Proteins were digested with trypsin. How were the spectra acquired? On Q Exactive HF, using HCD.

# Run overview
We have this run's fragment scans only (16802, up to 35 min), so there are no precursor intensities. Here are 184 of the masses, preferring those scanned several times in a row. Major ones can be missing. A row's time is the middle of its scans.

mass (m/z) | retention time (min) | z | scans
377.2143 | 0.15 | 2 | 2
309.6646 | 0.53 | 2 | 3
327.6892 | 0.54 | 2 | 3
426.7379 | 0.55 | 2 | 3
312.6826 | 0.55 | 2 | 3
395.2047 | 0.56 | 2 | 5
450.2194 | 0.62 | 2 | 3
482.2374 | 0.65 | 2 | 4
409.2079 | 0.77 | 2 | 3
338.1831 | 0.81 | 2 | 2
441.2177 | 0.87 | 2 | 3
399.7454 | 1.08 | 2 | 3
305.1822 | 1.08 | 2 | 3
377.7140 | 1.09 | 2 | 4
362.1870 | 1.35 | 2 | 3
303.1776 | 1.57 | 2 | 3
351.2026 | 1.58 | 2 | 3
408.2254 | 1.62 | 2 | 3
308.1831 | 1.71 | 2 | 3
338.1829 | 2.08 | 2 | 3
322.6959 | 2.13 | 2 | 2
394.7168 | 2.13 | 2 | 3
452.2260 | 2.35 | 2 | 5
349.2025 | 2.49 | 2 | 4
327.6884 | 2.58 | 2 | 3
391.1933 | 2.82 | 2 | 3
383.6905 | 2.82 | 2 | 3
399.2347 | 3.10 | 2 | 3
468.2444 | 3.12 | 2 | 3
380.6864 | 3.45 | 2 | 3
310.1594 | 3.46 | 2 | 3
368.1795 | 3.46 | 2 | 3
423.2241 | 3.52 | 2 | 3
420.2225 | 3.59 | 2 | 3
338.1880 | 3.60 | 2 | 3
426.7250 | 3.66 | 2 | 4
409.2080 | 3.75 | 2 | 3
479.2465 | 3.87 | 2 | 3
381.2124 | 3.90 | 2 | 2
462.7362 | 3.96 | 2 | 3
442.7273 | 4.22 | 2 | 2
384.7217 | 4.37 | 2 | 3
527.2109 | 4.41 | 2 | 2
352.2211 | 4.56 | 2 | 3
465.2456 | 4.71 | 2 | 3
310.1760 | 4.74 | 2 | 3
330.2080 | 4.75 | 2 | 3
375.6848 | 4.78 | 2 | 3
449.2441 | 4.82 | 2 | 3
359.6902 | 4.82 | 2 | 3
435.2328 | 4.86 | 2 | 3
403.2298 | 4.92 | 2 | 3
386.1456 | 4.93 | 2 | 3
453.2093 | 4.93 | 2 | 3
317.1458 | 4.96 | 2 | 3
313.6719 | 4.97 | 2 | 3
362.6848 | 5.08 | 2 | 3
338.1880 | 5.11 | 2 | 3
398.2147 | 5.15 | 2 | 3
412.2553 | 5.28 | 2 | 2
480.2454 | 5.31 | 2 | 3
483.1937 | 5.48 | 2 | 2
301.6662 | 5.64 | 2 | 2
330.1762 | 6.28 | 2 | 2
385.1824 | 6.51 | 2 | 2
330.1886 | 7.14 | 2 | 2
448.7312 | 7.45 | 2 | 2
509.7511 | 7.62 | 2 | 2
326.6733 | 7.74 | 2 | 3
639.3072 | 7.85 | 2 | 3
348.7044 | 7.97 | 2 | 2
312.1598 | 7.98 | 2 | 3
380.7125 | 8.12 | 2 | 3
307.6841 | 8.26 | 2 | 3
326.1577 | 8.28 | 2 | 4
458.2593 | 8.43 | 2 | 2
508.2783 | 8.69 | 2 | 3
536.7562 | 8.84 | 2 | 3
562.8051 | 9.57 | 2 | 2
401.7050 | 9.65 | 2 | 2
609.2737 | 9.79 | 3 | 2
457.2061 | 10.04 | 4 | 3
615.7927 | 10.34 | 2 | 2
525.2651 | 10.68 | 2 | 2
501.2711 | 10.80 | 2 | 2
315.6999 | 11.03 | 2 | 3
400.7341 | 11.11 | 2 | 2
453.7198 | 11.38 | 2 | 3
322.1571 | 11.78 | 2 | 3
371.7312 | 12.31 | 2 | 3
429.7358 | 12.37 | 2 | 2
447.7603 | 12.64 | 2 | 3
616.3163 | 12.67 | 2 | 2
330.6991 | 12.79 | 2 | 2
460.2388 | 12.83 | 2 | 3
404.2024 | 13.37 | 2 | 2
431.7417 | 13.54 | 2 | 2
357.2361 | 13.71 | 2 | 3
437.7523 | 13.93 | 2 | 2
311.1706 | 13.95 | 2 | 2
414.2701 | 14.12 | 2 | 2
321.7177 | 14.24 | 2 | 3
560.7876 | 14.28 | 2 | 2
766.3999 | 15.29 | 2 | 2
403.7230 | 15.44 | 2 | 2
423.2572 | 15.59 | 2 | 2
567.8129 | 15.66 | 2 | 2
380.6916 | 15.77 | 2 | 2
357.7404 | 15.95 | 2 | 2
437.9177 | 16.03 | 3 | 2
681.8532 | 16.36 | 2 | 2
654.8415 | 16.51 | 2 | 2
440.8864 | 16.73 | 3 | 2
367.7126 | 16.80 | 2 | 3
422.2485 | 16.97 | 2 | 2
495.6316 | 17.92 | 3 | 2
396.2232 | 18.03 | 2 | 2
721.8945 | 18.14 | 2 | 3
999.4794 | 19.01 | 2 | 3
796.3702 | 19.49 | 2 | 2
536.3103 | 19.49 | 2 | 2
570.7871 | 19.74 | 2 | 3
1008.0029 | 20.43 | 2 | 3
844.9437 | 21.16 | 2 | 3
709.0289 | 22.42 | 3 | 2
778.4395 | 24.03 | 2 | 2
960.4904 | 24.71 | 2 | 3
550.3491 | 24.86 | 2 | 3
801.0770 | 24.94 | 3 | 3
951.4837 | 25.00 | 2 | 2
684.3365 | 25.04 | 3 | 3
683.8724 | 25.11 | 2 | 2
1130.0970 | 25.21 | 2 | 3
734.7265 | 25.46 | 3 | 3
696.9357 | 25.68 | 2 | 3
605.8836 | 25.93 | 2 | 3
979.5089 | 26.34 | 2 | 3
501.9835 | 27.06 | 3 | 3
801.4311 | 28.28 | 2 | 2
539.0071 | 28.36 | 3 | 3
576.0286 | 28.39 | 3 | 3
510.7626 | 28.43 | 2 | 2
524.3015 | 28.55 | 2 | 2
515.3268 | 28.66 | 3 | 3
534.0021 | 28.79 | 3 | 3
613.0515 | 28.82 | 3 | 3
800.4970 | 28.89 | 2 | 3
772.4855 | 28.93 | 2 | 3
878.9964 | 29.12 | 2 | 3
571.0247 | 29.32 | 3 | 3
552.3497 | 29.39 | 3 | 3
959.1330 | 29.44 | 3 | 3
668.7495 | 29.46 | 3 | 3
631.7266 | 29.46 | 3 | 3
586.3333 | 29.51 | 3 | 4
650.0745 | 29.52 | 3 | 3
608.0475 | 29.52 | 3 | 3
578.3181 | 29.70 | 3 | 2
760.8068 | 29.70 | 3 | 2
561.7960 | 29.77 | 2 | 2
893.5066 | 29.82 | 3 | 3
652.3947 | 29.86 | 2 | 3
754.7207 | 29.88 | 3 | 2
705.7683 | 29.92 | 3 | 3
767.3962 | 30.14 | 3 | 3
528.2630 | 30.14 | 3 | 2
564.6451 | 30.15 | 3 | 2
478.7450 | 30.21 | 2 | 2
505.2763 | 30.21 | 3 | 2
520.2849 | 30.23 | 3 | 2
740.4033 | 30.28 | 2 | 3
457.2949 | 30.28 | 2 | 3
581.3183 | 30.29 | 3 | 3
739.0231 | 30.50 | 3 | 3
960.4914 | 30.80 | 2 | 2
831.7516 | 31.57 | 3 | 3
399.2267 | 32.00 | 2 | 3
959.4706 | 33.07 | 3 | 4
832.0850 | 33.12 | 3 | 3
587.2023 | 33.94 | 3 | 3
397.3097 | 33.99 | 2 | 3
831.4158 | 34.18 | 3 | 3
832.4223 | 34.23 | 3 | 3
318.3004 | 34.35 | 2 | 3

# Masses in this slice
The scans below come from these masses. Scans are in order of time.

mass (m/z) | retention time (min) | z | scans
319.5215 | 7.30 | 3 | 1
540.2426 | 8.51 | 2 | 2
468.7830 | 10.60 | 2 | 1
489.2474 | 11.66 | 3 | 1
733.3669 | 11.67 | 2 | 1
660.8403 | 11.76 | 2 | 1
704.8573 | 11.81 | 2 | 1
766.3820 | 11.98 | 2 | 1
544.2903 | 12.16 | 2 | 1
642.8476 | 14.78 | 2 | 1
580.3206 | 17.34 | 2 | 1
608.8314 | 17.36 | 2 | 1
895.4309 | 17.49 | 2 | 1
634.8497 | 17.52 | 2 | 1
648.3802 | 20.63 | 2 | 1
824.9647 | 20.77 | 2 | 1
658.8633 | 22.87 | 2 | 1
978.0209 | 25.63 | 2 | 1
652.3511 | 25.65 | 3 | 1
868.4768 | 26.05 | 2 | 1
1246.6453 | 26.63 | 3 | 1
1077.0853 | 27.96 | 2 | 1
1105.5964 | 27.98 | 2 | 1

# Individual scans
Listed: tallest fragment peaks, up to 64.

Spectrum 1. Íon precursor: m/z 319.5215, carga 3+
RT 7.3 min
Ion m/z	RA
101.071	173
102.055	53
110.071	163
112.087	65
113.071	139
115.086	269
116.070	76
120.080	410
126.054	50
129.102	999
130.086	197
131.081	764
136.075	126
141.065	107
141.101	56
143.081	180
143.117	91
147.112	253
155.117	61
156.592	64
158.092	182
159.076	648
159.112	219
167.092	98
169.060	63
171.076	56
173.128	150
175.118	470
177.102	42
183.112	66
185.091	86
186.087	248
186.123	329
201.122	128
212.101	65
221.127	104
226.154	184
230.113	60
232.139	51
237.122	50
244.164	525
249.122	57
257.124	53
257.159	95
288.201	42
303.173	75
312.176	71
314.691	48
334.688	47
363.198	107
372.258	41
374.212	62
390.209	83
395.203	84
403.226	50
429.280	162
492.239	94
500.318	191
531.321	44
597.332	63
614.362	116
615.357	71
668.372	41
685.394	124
Marked peaks:
ion	m/z
y1	147.11
y2	244.16
y3	372.26
y4	429.28
y5	500.32
y6	614.36
y7	685.39
b2	201.12
y1-H2O	129.10
y1-NH3	130.09
y2-H2O	226.15
y6-NH3	597.33
y7-NH3	668.37
y7-NH3^2	334.69
b2-H2O	183.11
a2	173.13
SAA-H2O internal	212.10
SAA internal	230.11
AAN internal	257.12
AGK internal	257.16
Interpretation: LSAANAGKPK [confident]

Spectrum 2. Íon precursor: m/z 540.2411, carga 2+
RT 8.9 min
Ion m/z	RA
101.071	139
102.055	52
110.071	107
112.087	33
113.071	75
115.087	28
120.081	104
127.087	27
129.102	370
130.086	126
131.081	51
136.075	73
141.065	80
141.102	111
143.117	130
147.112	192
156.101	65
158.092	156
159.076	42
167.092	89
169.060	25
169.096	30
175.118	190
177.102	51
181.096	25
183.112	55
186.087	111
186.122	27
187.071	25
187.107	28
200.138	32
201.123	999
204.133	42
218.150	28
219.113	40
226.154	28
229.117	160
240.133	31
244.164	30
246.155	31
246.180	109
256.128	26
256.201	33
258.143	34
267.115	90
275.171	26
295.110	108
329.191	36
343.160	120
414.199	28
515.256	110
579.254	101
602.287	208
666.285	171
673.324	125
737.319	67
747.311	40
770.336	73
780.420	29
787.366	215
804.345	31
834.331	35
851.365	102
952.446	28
Marked peaks:
ion	m/z
y1	175.12
y2	246.16
y5	579.25
y6	666.29
y7	737.32
y8	851.37
b2	229.12
b3	343.16
b4	414.20
b8	834.33
y1-NH3	158.09
y3-CH4SO	329.19
y5-CH4SO	515.26
y6-CH4SO	602.29
y7-CH4SO	673.32
y8-CH4SO	787.37
a2	201.12
E immonium	102.06
R-NH3 immonium	112.09
Interpretation: DINASGEM[Oxidation]AR [confident]

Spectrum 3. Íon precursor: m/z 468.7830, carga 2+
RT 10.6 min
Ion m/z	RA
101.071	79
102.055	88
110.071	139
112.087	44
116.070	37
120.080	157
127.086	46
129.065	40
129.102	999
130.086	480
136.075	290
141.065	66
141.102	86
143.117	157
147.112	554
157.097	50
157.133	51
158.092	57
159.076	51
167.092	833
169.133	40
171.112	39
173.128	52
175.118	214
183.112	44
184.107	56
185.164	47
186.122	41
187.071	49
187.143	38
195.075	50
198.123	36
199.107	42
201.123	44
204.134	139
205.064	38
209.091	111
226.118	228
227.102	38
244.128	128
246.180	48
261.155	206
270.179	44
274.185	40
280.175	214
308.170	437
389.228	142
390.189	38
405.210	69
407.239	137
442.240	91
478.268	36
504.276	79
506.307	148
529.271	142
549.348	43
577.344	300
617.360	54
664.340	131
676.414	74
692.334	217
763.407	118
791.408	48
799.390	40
Marked peaks:
ion	m/z
y1	147.11
y2	261.16
b2	308.17
b3	407.24
b4	506.31
b5	577.34
b6	676.41
y1-H2O	129.10
y1-NH3	130.09
y2-NH3	244.13
b3-H2O	389.23
a1	167.09
a2	280.18
a5	549.35
VA-CO internal	143.12
VA internal	171.11
VVA internal	270.18
H immonium	110.07
Interpretation: H[Carbamidomethyl]LVVAVNK [tentative]; or [Carbamidomethyl]-HLVVAVNK [doubtful]; or [Carbamidomethyl]-HIVVAVNK [doubtful]

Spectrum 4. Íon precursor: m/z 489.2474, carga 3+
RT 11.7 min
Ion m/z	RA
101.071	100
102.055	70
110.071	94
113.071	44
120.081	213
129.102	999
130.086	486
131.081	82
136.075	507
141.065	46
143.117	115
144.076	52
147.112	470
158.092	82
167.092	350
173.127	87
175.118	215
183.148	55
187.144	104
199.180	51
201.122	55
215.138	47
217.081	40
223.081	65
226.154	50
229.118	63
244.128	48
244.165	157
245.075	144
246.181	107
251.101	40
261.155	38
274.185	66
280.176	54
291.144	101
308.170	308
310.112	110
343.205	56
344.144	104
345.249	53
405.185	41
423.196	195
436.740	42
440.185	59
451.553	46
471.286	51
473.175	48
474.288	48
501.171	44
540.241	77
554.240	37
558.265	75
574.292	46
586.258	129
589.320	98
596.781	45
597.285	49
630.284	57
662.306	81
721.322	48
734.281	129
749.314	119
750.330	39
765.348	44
Marked peaks:
ion	m/z
y1	147.11
y2	246.18
y3	345.25
y3^2	173.13
y4	474.29
y5	589.32
y10^3	451.55
b2	308.17
b3	423.20
b4	586.26
b5	749.31
y1-H2O	129.10
y1-NH3	130.09
b3-H2O	405.19
a2	280.18
a4	558.27
a5	721.32
DEV internal	344.14
H[Carbamidomethyl]DY internal	473.18
E immonium	102.06
H immonium	110.07
Y immonium	136.08
Interpretation: LH[Carbamidomethyl]DYYKDEVVK [tentative]; or [Carbamidomethyl]-LHDYYKDEVVK [doubtful]
The doubt is over which residue is modified.

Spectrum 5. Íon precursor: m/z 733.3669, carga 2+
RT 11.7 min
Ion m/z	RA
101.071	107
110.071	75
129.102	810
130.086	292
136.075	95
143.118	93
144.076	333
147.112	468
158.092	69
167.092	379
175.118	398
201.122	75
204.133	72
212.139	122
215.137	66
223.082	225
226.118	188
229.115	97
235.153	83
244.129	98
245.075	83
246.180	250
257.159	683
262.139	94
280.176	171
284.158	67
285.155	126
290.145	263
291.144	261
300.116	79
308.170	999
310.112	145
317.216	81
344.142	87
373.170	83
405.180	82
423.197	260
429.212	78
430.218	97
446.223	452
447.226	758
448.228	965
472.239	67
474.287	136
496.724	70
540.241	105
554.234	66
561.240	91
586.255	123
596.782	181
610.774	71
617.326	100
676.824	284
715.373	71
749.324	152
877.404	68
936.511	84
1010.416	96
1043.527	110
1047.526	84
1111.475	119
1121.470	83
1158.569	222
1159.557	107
Marked peaks:
ion	m/z
y1	147.11
y2	246.18
y4	474.29
y8	1043.53
y9	1158.57
y10^2	676.82
b2	308.17
b3	423.20
b4	586.26
b5	749.32
b6	877.40
b7^2	496.72
b8	1121.47
b8^2	561.24
b9^2	610.77
y1-H2O	129.10
y1-NH3	130.09
b3-H2O	405.18
a2	280.18
DEV internal	344.14
KDE internal	373.17
KDEV internal	472.24
H immonium	110.07
Y immonium	136.08
Interpretation: LH[Carbamidomethyl]DYYKDEVVK [leaning]

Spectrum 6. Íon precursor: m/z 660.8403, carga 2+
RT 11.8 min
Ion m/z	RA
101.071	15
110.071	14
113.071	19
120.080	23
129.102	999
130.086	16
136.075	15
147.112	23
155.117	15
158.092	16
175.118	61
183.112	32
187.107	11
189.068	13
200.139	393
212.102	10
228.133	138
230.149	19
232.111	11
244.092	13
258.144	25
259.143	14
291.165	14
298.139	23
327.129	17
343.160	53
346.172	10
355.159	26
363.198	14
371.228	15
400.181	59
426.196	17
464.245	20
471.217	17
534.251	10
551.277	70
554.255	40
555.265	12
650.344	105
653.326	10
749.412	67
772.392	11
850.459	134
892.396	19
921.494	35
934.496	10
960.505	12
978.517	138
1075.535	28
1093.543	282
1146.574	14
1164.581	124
Marked peaks:
ion	m/z
y1	175.12
y3	363.20
y4	464.25
y5	551.28
y6	650.34
y7	749.41
y8	850.46
y9	921.49
y10	978.52
y11	1093.54
y12	1164.58
b2	228.13
b3	343.16
b4	400.18
b5	471.22
y1-NH3	158.09
y3-NH3	346.17
y5-NH3	534.25
y10-H2O	960.51
y11-H2O	1075.54
b6-H2O	554.26
b7-H2O	653.33
a1	129.10
a2	200.14
VS internal	187.11
ADG internal	244.09
ATVV internal	371.23
Interpretation: [Carbamidomethyl]-VADGATVVSTSTR [leaning]

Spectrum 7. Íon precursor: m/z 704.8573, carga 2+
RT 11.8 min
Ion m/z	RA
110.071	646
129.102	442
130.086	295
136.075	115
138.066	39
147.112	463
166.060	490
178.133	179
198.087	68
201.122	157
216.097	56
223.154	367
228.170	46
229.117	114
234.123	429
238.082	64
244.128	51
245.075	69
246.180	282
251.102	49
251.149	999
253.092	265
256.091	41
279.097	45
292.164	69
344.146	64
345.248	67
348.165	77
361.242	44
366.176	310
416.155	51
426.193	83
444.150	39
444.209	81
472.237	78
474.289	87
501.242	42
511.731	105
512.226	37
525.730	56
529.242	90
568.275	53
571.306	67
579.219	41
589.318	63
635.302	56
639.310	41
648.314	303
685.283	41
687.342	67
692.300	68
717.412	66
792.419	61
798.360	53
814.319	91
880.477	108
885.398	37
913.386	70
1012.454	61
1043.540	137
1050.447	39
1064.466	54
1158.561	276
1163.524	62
Marked peaks:
ion	m/z
y1	147.11
y2	246.18
y3	345.25
y4	474.29
y5	589.32
y6	717.41
y7	880.48
y8	1043.54
y9	1158.56
y10^2	648.31
b2	251.15
b3	366.18
b4	529.24
b5	692.30
b8	1064.47
b9	1163.52
y1-H2O	129.10
y1-NH3	130.09
y2-H2O	228.17
y5-H2O	571.31
y10-H2O^2	639.31
b3-H2O	348.17
a2	223.15
a4	501.24
EV-CO internal	201.12
EV internal	229.12
KD internal	244.13
DE internal	245.08
DY-CO internal	251.10
HD internal	253.09
DY internal	279.10
YK internal	292.16
DEV internal	344.15
HDY internal	416.16
KDEV internal	472.24
HDYY internal	579.22
H immonium	110.07
Y immonium	136.08
Interpretation: LHDYYKDEVVK [confident]

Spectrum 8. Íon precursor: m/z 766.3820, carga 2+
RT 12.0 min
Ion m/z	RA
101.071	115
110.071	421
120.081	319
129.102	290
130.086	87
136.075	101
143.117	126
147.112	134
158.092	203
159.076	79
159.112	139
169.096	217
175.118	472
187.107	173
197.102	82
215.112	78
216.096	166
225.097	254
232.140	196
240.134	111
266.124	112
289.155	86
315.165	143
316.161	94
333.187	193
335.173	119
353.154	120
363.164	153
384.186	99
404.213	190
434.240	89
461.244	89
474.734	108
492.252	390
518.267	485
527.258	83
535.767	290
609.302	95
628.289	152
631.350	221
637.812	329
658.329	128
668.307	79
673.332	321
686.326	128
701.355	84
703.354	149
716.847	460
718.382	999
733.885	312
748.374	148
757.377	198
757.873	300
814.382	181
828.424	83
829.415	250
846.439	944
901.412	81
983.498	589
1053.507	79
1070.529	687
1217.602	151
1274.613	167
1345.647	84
Marked peaks:
ion	m/z
y1	175.12
y2	232.14
y3	333.19
y4	461.24
y5	518.27
y6	631.35
y7	718.38
y8	846.44
y9	983.50
y9^2	492.25
y10	1070.53
y10^2	535.77
y11	1217.60
y11^2	609.30
y12	1274.61
y12^2	637.81
y13	1345.65
y13^2	673.33
y14^2	716.85
b2	187.11
b4	315.17
b7	686.33
b8	814.38
b9	901.41
y1-NH3	158.09
y2-NH3	215.11
y3-NH3	316.16
y7-NH3	701.36
y8-H2O	828.42
y8-NH3	829.42
b2-H2O	169.10
b3-H2O	240.13
b7-H2O	668.31
b11-H2O	1053.51
b11-H2O^2	527.26
a2	159.11
a7	658.33
prec-H2O^2	757.38
prec-NH3^2	757.87
SA internal	159.08
SH-CO internal	197.10
QS internal	216.10
SH internal	225.10
HQ internal	266.12
SHQ internal	353.15
SAGF internal	363.16
Q immonium	101.07
H immonium	110.07
F immonium	120.08
Interpretation: VSAGFSHQSLGQTGR [confident]

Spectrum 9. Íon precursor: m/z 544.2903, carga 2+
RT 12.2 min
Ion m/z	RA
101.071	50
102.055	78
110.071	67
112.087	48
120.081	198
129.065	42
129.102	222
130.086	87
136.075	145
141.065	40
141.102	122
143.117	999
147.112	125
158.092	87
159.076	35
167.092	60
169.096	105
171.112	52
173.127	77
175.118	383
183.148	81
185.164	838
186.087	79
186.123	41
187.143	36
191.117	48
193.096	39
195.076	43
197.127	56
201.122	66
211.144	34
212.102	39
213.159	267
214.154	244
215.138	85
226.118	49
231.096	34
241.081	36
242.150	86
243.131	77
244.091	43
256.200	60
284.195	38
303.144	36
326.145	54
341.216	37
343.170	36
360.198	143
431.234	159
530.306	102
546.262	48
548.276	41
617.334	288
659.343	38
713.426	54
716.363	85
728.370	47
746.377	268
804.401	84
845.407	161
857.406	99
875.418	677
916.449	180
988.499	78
Marked peaks:
ion	m/z
y1	175.12
y3	360.20
y5	530.31
y6	617.33
y7	746.38
y8	875.42
y9	988.50
b2	213.16
y1-NH3	158.09
y3-NH3	343.17
y8-H2O	857.41
a2	185.16
GL-CO internal	143.12
GL internal	171.11
GQ internal	186.09
IE-CO internal	215.14
IE internal	243.13
Q immonium	101.07
E immonium	102.06
R-NH3 immonium	112.09
Interpretation: VIEESGLGQR [confident]

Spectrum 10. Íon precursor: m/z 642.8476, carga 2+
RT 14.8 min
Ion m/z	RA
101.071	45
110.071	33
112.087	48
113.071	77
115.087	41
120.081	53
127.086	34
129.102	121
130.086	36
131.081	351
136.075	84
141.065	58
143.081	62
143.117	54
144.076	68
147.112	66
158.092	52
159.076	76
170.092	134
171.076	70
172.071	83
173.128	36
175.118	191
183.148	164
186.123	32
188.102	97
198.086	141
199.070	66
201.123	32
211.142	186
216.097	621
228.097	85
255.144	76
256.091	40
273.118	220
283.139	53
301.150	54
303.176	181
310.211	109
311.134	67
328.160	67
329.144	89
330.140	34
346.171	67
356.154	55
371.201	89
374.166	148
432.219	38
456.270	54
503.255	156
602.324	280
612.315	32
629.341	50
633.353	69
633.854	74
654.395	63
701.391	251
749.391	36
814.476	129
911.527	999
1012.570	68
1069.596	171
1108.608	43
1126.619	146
Marked peaks:
ion	m/z
y1	175.12
y3	303.18
y4	432.22
y5	503.26
y6	602.32
y7	701.39
y8	814.48
y9	911.53
y9^2	456.27
y10	1012.57
y11	1069.60
y12	1126.62
b1	159.08
b2	216.10
b3	273.12
b4	374.17
y1-NH3	158.09
y12-H2O	1108.61
b2-H2O	198.09
b4-H2O	356.15
a1	131.08
a2	188.10
a4	346.17
PL-CO internal	183.15
PL internal	211.14
PLV internal	310.21
AEGA internal	329.14
R-NH3 immonium	112.09
Interpretation: [Carbamidomethyl]-TGGTPLVVAEGAR [fairly confident]

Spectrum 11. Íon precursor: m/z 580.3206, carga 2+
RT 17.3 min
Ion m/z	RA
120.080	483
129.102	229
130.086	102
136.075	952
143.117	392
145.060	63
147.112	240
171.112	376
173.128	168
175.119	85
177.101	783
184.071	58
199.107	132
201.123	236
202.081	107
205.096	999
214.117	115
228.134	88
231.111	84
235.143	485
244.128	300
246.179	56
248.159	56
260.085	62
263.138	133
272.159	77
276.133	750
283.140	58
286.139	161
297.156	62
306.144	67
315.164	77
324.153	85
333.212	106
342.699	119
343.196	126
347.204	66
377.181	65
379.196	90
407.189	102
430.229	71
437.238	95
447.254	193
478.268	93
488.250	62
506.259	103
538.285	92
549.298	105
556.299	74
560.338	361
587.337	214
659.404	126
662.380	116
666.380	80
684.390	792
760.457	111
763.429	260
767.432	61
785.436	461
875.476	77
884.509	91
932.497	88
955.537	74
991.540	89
Marked peaks:
ion	m/z
y1	147.11
y2	248.16
y5	587.34
y6	684.39
y6^2	342.70
y7	785.44
y8	884.51
y9	955.54
b2	205.10
b3	276.13
y1-H2O	129.10
y1-NH3	130.09
y6-H2O	666.38
y7-H2O	767.43
a2	177.10
AV-CO internal	143.12
AV internal	171.11
VT-CO internal	173.13
TP internal	199.11
VT internal	201.12
AVT internal	272.16
PPE-H2O internal	306.14
PPE internal	324.15
PPEL internal	437.24
PPELT internal	538.29
F immonium	120.08
Interpretation: GFAVTPPELTK [confident]

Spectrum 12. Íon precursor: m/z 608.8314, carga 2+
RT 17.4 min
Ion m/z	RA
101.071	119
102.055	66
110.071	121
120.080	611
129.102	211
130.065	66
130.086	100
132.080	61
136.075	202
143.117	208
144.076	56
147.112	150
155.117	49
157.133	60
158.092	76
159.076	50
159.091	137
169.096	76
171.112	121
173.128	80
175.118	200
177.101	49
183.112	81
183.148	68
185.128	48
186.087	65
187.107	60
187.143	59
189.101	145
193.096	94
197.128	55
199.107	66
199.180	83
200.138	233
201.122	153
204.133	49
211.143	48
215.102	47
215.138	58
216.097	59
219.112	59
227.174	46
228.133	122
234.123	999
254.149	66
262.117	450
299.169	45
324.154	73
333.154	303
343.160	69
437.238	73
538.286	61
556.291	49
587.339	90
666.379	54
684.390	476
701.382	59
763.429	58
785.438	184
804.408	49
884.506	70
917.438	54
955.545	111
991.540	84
Compared with scan 11, this peptide measures about 57.02 Da heavier. Shared peaks include scan 11's y1, y5, y6, y7, y8 and y9. Shifted by that mass: that scan's b2 to 262.12, b3 to 333.15.
Marked peaks:
ion	m/z
y1	147.11
y5	587.34
y6	684.39
y7	785.44
y8	884.51
y9	955.55
b2	262.12
b3	333.15
y1-H2O	129.10
y1-NH3	130.09
y6-H2O	666.38
a2	234.12
AV-CO internal	143.12
AV internal	171.11
VT-CO internal	173.13
VT-H2O internal	183.11
LT-CO internal	187.14
LT-H2O internal	197.13
TP internal	199.11
VT internal	201.12
LT internal	215.14
FA internal	219.11
PPE internal	324.15
PPEL internal	437.24
PPELT internal	538.29
E immonium	102.06
F immonium	120.08
Interpretation: [Carbamidomethyl]-GFAVTPPELTK [leaning]

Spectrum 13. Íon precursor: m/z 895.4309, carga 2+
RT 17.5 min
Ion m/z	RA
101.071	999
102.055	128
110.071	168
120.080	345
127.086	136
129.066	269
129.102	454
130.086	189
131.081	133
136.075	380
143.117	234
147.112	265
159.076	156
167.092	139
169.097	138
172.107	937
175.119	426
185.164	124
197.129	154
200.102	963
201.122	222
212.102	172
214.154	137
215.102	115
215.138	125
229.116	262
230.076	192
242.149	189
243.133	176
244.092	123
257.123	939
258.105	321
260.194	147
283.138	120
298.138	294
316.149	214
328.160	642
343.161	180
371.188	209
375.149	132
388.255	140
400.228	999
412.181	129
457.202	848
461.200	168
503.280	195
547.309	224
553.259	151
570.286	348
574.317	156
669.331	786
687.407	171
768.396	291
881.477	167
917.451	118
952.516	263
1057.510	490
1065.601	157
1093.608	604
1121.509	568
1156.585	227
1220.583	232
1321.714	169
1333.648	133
Marked peaks:
ion	m/z
y1	147.11
y2	260.19
y3	388.26
y4	503.28
y5	574.32
y6	687.41
y8	917.45
y10	1121.51
y11	1220.58
b1	129.07
b2	200.10
b3	257.12
b4	328.16
b5	457.20
b6	570.29
y1-H2O	129.10
y1-NH3	130.09
y10-CH4SO	1057.51
y11-CH4SO	1156.59
a1	101.07
a2	172.11
DL-CO internal	201.12
QI-CO internal	214.15
EL-CO internal	215.14
DL internal	229.12
QI internal	242.15
EL internal	243.13
DQ internal	244.09
GAE internal	258.11
GAEL internal	371.19
E immonium	102.06
Interpretation: [Carbamidomethyl]-AAGAELVGM[Oxidation]DDLADQIK [fairly confident]

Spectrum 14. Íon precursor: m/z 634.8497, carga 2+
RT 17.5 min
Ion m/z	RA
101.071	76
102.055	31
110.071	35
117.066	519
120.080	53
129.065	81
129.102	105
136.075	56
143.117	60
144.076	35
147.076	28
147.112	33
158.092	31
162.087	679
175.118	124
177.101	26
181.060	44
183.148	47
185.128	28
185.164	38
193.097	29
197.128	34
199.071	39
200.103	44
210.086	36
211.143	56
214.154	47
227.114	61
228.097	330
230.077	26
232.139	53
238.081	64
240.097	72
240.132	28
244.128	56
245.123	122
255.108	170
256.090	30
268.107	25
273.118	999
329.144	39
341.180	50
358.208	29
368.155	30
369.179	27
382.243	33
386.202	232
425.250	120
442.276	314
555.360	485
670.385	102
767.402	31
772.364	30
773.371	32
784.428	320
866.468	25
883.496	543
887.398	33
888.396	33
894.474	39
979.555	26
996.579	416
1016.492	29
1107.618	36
Marked peaks:
ion	m/z
y1	175.12
y2	232.14
y4	442.28
y5	555.36
y6	670.39
y7	784.43
y8	883.50
y9	996.58
b2	273.12
b3	386.20
y1-NH3	158.09
y4-NH3	425.25
y7-NH3	767.40
y8-NH3	866.47
y9-NH3	979.56
y10-NH3	1107.62
b2-H2O	255.11
b2-NH3	256.09
b3-NH3	369.18
a1	117.07
a2	245.12
a3	358.21
LP-CO internal	183.15
LP internal	211.14
ND internal	230.08
VND internal	329.14
Q immonium	101.07
Interpretation: [Carbamidomethyl]-SQIVNDLPLGR [leaning]

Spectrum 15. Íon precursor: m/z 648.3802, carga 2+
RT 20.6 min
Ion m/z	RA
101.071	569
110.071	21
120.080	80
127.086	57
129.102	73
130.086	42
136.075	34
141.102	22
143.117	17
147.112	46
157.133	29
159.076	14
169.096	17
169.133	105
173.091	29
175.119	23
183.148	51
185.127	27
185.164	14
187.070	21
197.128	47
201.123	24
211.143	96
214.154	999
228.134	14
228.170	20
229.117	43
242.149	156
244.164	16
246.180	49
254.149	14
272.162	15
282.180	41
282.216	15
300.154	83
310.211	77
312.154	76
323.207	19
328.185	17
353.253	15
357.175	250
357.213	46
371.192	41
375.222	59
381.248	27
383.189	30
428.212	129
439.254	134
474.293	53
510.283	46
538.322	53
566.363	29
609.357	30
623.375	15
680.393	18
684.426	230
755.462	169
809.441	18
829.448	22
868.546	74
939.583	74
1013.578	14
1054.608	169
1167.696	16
Marked peaks:
ion	m/z
y1	147.11
y2	246.18
y3	375.22
y4	474.29
y6	684.43
y7	755.46
y8	868.55
y9	939.58
y10	1054.61
y11	1167.70
b2	242.15
b3	357.18
b4	428.21
y1-H2O	129.10
y1-NH3	130.09
y2-H2O	228.17
y3-H2O	357.21
a1	101.07
a2	214.15
AP-CO internal	141.10
AI-CO internal	157.13
DA-CO internal	159.08
AP internal	169.10
PL-CO internal	183.15
AI internal	185.13
DA internal	187.07
LD-CO internal	201.12
PL internal	211.14
LD internal	229.12
IAP internal	282.18
LDA internal	300.15
PLV internal	310.21
VEV internal	328.19
DAIA internal	371.19
APLV internal	381.25
PLVE internal	439.25
PLVEV internal	538.32
Interpretation: [Carbamidomethyl]-ALDAIAPLVEVK [fairly confident]

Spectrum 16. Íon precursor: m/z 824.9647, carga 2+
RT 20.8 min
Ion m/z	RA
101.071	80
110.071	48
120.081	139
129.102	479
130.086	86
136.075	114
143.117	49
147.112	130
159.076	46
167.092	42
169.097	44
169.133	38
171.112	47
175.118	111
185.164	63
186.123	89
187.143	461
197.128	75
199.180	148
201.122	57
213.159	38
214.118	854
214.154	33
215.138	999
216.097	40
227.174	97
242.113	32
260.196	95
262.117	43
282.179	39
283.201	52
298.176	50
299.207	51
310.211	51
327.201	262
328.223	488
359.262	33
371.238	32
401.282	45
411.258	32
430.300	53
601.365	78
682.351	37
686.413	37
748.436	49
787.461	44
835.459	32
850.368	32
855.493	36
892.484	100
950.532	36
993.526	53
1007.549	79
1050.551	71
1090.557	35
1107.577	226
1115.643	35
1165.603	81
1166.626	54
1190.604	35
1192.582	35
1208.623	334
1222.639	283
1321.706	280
Marked peaks:
ion	m/z
y1	147.11
y2	260.20
y3	359.26
y4	430.30
y6	601.37
y7	748.44
y8	835.46
y9	892.48
y10	993.53
y11	1050.55
y12	1107.58
y13	1208.62
y14	1321.71
b2	215.14
b3	328.22
y1-H2O	129.10
y1-NH3	130.09
y12-NH3	1090.56
y13-H2O	1190.60
b2-H2O	197.13
b3-H2O	310.21
a2	187.14
AV-CO internal	143.12
TG internal	159.08
AV internal	171.11
VL-CO internal	185.16
LL-CO internal	199.18
VL internal	213.16
TGG internal	216.10
LL internal	227.17
F immonium	120.08
Interpretation: TLLITGGTGSFGNAVLK [confident]

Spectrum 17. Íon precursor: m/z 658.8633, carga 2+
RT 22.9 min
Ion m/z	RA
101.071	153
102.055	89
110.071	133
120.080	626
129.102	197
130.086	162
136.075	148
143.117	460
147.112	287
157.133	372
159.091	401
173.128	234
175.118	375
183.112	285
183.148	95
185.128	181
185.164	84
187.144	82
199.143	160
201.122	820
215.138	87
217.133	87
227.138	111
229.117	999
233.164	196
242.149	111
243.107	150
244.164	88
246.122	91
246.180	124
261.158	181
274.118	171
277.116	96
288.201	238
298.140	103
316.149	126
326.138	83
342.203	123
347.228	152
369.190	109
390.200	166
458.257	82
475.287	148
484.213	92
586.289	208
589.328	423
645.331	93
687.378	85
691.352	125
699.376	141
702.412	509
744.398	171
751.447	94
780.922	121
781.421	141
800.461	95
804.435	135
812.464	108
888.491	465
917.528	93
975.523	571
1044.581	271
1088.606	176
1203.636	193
Marked peaks:
ion	m/z
y1	147.11
y2	246.18
y3	347.23
y4	475.29
y5	589.33
y6	702.41
y7	888.49
y8	975.52
y9	1088.61
y10	1203.64
b2	229.12
b3	342.20
y1-H2O	129.10
y1-NH3	130.09
y4-NH3	458.26
a2	201.12
NQ internal	243.11
SW-CO internal	246.12
SW internal	274.12
DLS-H2O internal	298.14
DLS internal	316.15
Q immonium	101.07
W immonium	159.09
Interpretation: IDLSWLNQTVK [confident]

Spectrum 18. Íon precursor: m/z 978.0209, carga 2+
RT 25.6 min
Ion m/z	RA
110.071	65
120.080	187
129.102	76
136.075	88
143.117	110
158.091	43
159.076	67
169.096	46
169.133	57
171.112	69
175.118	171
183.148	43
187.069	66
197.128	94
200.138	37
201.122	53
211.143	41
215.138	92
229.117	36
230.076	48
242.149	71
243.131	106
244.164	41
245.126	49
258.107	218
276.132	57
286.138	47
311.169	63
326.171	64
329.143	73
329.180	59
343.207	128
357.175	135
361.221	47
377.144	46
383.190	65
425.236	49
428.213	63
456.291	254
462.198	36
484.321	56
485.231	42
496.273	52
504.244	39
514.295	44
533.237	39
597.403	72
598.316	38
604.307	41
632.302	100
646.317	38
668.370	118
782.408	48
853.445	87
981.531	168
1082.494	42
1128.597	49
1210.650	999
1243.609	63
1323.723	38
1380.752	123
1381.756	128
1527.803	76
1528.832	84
Marked peaks:
ion	m/z
y1	175.12
y3	343.21
y4	456.29
y6	668.37
y7	782.41
y8	853.45
y11	1210.65
y12	1323.72
y13	1380.75
y14	1527.80
b2	187.07
b3	258.11
b4	357.18
b5	428.21
b7	632.30
y1-NH3	158.09
a2	159.08
a4	329.18
a7	604.31
AV-CO internal	143.12
PA internal	169.10
AV internal	171.11
IP-CO internal	183.15
DL-CO internal	201.12
IP internal	211.14
DL internal	229.12
AVA internal	242.15
PF internal	245.13
AFG internal	276.13
DAV internal	286.14
PDL internal	326.17
F immonium	120.08
y13 iso1	1381.76
Interpretation: ADAVAFGIPFIANPDLPAR [confident]

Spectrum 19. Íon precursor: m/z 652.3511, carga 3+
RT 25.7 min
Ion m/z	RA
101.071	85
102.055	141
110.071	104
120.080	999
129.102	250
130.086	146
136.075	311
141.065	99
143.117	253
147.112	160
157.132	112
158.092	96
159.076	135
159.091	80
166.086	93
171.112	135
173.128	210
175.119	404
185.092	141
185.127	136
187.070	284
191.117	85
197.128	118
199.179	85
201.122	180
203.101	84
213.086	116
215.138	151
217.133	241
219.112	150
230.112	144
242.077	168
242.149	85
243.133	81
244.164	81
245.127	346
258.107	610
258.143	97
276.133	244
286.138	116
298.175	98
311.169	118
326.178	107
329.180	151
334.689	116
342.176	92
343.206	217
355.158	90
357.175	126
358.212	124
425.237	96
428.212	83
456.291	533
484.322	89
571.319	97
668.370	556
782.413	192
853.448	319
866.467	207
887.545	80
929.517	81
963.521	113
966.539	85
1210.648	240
The same neutral mass as scan 18, in a different charge state and at about the same time. Shared peaks include that scan's b5, y1, y3, y4, y6, y7, y8 and y11.
Marked peaks:
ion	m/z
y1	175.12
y3	343.21
y4	456.29
y5	571.32
y6	668.37
y6^2	334.69
y7	782.41
y8	853.45
y9	966.54
y11	1210.65
b2	187.07
b3	258.11
b4	357.18
b5	428.21
y1-NH3	158.09
y3-NH3	326.18
a2	159.08
a3	230.11
a4	329.18
AV-CO internal	143.12
IA-CO internal	157.13
AV internal	171.11
PD-CO internal	185.09
IA internal	185.13
AF-CO internal	191.12
PD internal	213.09
PF-CO internal	217.13
AF internal	219.11
AVA internal	242.15
PF internal	245.13
AFG internal	276.13
DAV internal	286.14
IPF internal	358.21
F immonium	120.08
Interpretation: ADAVAFGIPFIANPDLPAR [confident]

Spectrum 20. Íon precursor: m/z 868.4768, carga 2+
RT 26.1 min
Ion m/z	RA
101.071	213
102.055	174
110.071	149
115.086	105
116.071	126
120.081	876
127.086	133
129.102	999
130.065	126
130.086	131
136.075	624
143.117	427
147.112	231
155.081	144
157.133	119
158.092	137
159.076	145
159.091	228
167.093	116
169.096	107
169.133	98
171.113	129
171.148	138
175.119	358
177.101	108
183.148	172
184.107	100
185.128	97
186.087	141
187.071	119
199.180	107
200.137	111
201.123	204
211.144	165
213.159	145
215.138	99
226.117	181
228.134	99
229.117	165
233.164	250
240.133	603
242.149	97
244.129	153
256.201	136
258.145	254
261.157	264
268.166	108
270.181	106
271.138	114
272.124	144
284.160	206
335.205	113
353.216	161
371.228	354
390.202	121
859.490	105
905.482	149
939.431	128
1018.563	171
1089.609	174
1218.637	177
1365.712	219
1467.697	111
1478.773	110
Marked peaks:
ion	m/z
y1	147.11
y9	905.48
y10	1018.56
y11	1089.61
y12	1218.64
y13	1365.71
y14	1478.77
b2	258.15
b3	371.23
y1-H2O	129.10
y1-NH3	130.09
b2-H2O	240.13
b3-H2O	353.22
a1	102.06
ATA-H2O internal	226.12
ATA internal	244.13
IFE internal	390.20
F immonium	120.08
Interpretation: EKIFEALETALATATK [fairly confident]

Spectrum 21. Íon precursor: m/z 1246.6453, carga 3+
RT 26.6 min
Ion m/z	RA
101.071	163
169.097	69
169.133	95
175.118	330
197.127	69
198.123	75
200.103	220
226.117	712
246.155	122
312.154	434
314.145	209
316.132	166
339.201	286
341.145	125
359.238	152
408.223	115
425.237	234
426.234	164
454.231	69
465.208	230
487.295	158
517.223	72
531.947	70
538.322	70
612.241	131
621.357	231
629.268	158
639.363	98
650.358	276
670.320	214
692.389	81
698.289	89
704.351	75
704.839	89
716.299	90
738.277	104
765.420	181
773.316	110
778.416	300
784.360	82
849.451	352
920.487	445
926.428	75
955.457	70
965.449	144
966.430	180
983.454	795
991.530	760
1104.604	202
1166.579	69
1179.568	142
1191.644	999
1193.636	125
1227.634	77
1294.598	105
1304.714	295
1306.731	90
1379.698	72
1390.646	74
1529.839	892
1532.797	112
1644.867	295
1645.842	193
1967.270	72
Marked peaks:
ion	m/z
y1	175.12
y2	246.16
y3	359.24
y4	487.30
y5	650.36
y6	778.42
y7	849.45
y7^2	425.24
y8	920.49
y9	991.53
y10	1104.60
y11	1191.64
y12	1304.71
y14	1529.84
y14^2	765.42
y15	1644.87
b2	200.10
b3	314.15
b6	629.27
b7	716.30
b8	773.32
b10	983.45
b12	1179.57
b13	1294.60
b5-NH3	465.21
b6-NH3	612.24
b7-H2O	698.29
b10-H2O	965.45
b10-NH3	966.43
b14-NH3	1390.65
a1	101.07
a10	955.46
PA internal	169.10
PV-CO internal	169.13
PV internal	197.13
PQ-CO internal	198.12
PQ internal	226.12
PVD internal	312.15
PAM[Oxidation] internal	316.13
PQI internal	339.20
DPQ internal	341.15
PQIS internal	426.23
PVDLL internal	538.32
PVDLLT internal	639.36
Interpretation: QANPAM[Oxidation]SGPIPVDLLTASGSGLDPQISIAAAQYQLAR [confident]

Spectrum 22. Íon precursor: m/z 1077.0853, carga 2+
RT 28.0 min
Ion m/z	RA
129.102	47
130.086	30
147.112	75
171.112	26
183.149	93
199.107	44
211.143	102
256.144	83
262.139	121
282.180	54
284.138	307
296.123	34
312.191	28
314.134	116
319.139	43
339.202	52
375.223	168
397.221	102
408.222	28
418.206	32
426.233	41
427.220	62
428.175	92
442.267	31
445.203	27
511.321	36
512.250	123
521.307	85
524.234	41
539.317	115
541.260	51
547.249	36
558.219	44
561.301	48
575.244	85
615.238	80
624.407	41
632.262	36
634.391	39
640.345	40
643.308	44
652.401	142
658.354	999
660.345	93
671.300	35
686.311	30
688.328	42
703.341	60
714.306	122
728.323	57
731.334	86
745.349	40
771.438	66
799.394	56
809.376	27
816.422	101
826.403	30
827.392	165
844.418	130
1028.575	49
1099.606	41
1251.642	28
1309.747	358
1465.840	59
Marked peaks:
ion	m/z
y1	147.11
y2	262.14
y3	375.22
y4	561.30
y5	658.35
y6	771.44
y9	1028.58
y10	1099.61
y12	1309.75
y14	1465.84
b2	211.14
b3	312.19
b4	427.22
b5	541.26
b6	688.33
b7	745.35
b8	844.42
y1-H2O	129.10
y1-NH3	130.09
y5-H2O	640.35
b5-NH3	524.23
b6-NH3	671.30
b7-NH3	728.32
b8-H2O	826.40
b8-NH3	827.39
b13-H2O	1251.64
a2	183.15
a8	816.42
PT-CO internal	171.11
PT internal	199.11
PW-CO internal	256.14
PLA internal	282.18
PW internal	284.14
PTD-H2O internal	296.12
PTD internal	314.13
NFG internal	319.14
PLAG internal	339.20
IPW internal	397.22
NFGV internal	418.21
PLAGS internal	426.23
PTDN internal	428.18
PWID internal	512.25
PLAGSL internal	539.32
PTDNF internal	575.24
PTDNFG internal	632.26
Interpretation: LPTDNFGVPLAGSLIPWIDK [confident]

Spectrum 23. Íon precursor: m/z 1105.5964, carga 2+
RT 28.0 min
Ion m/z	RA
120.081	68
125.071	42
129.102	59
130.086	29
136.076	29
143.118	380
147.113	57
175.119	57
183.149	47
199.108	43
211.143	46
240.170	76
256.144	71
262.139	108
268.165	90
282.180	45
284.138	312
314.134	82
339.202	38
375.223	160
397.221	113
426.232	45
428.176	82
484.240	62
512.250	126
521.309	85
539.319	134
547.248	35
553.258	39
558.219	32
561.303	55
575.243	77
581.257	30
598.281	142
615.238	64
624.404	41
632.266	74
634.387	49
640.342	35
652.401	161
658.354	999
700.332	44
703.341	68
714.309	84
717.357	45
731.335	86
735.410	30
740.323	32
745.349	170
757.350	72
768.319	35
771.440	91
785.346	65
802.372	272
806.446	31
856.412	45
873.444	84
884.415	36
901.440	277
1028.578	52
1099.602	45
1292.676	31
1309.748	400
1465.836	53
Relative to scan 22, the neutral mass is about 57.02 Da heavier. The peaks in common include that scan's y3, y4, y5, y6, y9, y10, y12 and y14. Moved by the same mass: that scan's b2 to 268.17, b4 to 484.24, b5 to 598.28, b6 to 745.35, b7 to 802.37.
Marked peaks:
ion	m/z
y1	147.11
y2	262.14
y3	375.22
y4	561.30
y5	658.35
y6	771.44
y9	1028.58
y10	1099.60
y12	1309.75
y14	1465.84
b2	268.17
b4	484.24
b5	598.28
b6	745.35
b7	802.37
b8	901.44
y1-H2O	129.10
y1-NH3	130.09
y5-H2O	640.34
b5-NH3	581.26
b7-NH3	785.35
b8-NH3	884.42
a1	143.12
a2	240.17
a6	717.36
a8	873.44
PL-CO internal	183.15
PT internal	199.11
PL internal	211.14
PW-CO internal	256.14
PLA internal	282.18
PW internal	284.14
PTD internal	314.13
PLAG internal	339.20
IPW internal	397.22
PLAGS internal	426.23
PTDN internal	428.18
PWID internal	512.25
PLAGSL internal	539.32
PTDNF internal	575.24
PTDNFG internal	632.27
F immonium	120.08
Interpretation: [Carbamidomethyl]-LPTDNFGVPLAGSLIPWIDK [leaning]

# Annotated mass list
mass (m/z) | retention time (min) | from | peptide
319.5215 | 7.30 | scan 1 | LSAANAGKPK
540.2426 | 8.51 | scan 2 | DINASGEM[Oxidation]AR
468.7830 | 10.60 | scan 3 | H[Carbamidomethyl]LVVAVNK (only a guess)
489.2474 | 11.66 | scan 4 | LH[Carbamidomethyl]DYYKDEVVK (only a guess)
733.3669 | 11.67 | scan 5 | LH[Carbamidomethyl]DYYKDEVVK (uncertain)
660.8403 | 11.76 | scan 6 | [Carbamidomethyl]-VADGATVVSTSTR (uncertain)
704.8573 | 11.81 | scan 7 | LHDYYKDEVVK
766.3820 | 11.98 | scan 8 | VSAGFSHQSLGQTGR
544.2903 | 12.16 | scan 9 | VIEESGLGQR
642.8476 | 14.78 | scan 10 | [Carbamidomethyl]-TGGTPLVVAEGAR
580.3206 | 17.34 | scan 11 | GFAVTPPELTK
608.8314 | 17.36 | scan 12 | [Carbamidomethyl]-GFAVTPPELTK (uncertain)
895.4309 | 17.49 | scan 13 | [Carbamidomethyl]-AAGAELVGM[Oxidation]DDLADQIK
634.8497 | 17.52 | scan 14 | [Carbamidomethyl]-SQIVNDLPLGR (uncertain)
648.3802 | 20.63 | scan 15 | [Carbamidomethyl]-ALDAIAPLVEVK
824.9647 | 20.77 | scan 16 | TLLITGGTGSFGNAVLK
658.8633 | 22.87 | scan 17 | IDLSWLNQTVK
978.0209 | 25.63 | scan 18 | ADAVAFGIPFIANPDLPAR
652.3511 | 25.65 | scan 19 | ADAVAFGIPFIANPDLPAR
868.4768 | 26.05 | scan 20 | EKIFEALETALATATK
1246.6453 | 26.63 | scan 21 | QANPAM[Oxidation]SGPIPVDLLTASGSGLDPQISIAAAQYQLAR
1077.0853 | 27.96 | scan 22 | LPTDNFGVPLAGSLIPWIDK
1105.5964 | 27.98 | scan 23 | [Carbamidomethyl]-LPTDNFGVPLAGSLIPWIDK (uncertain)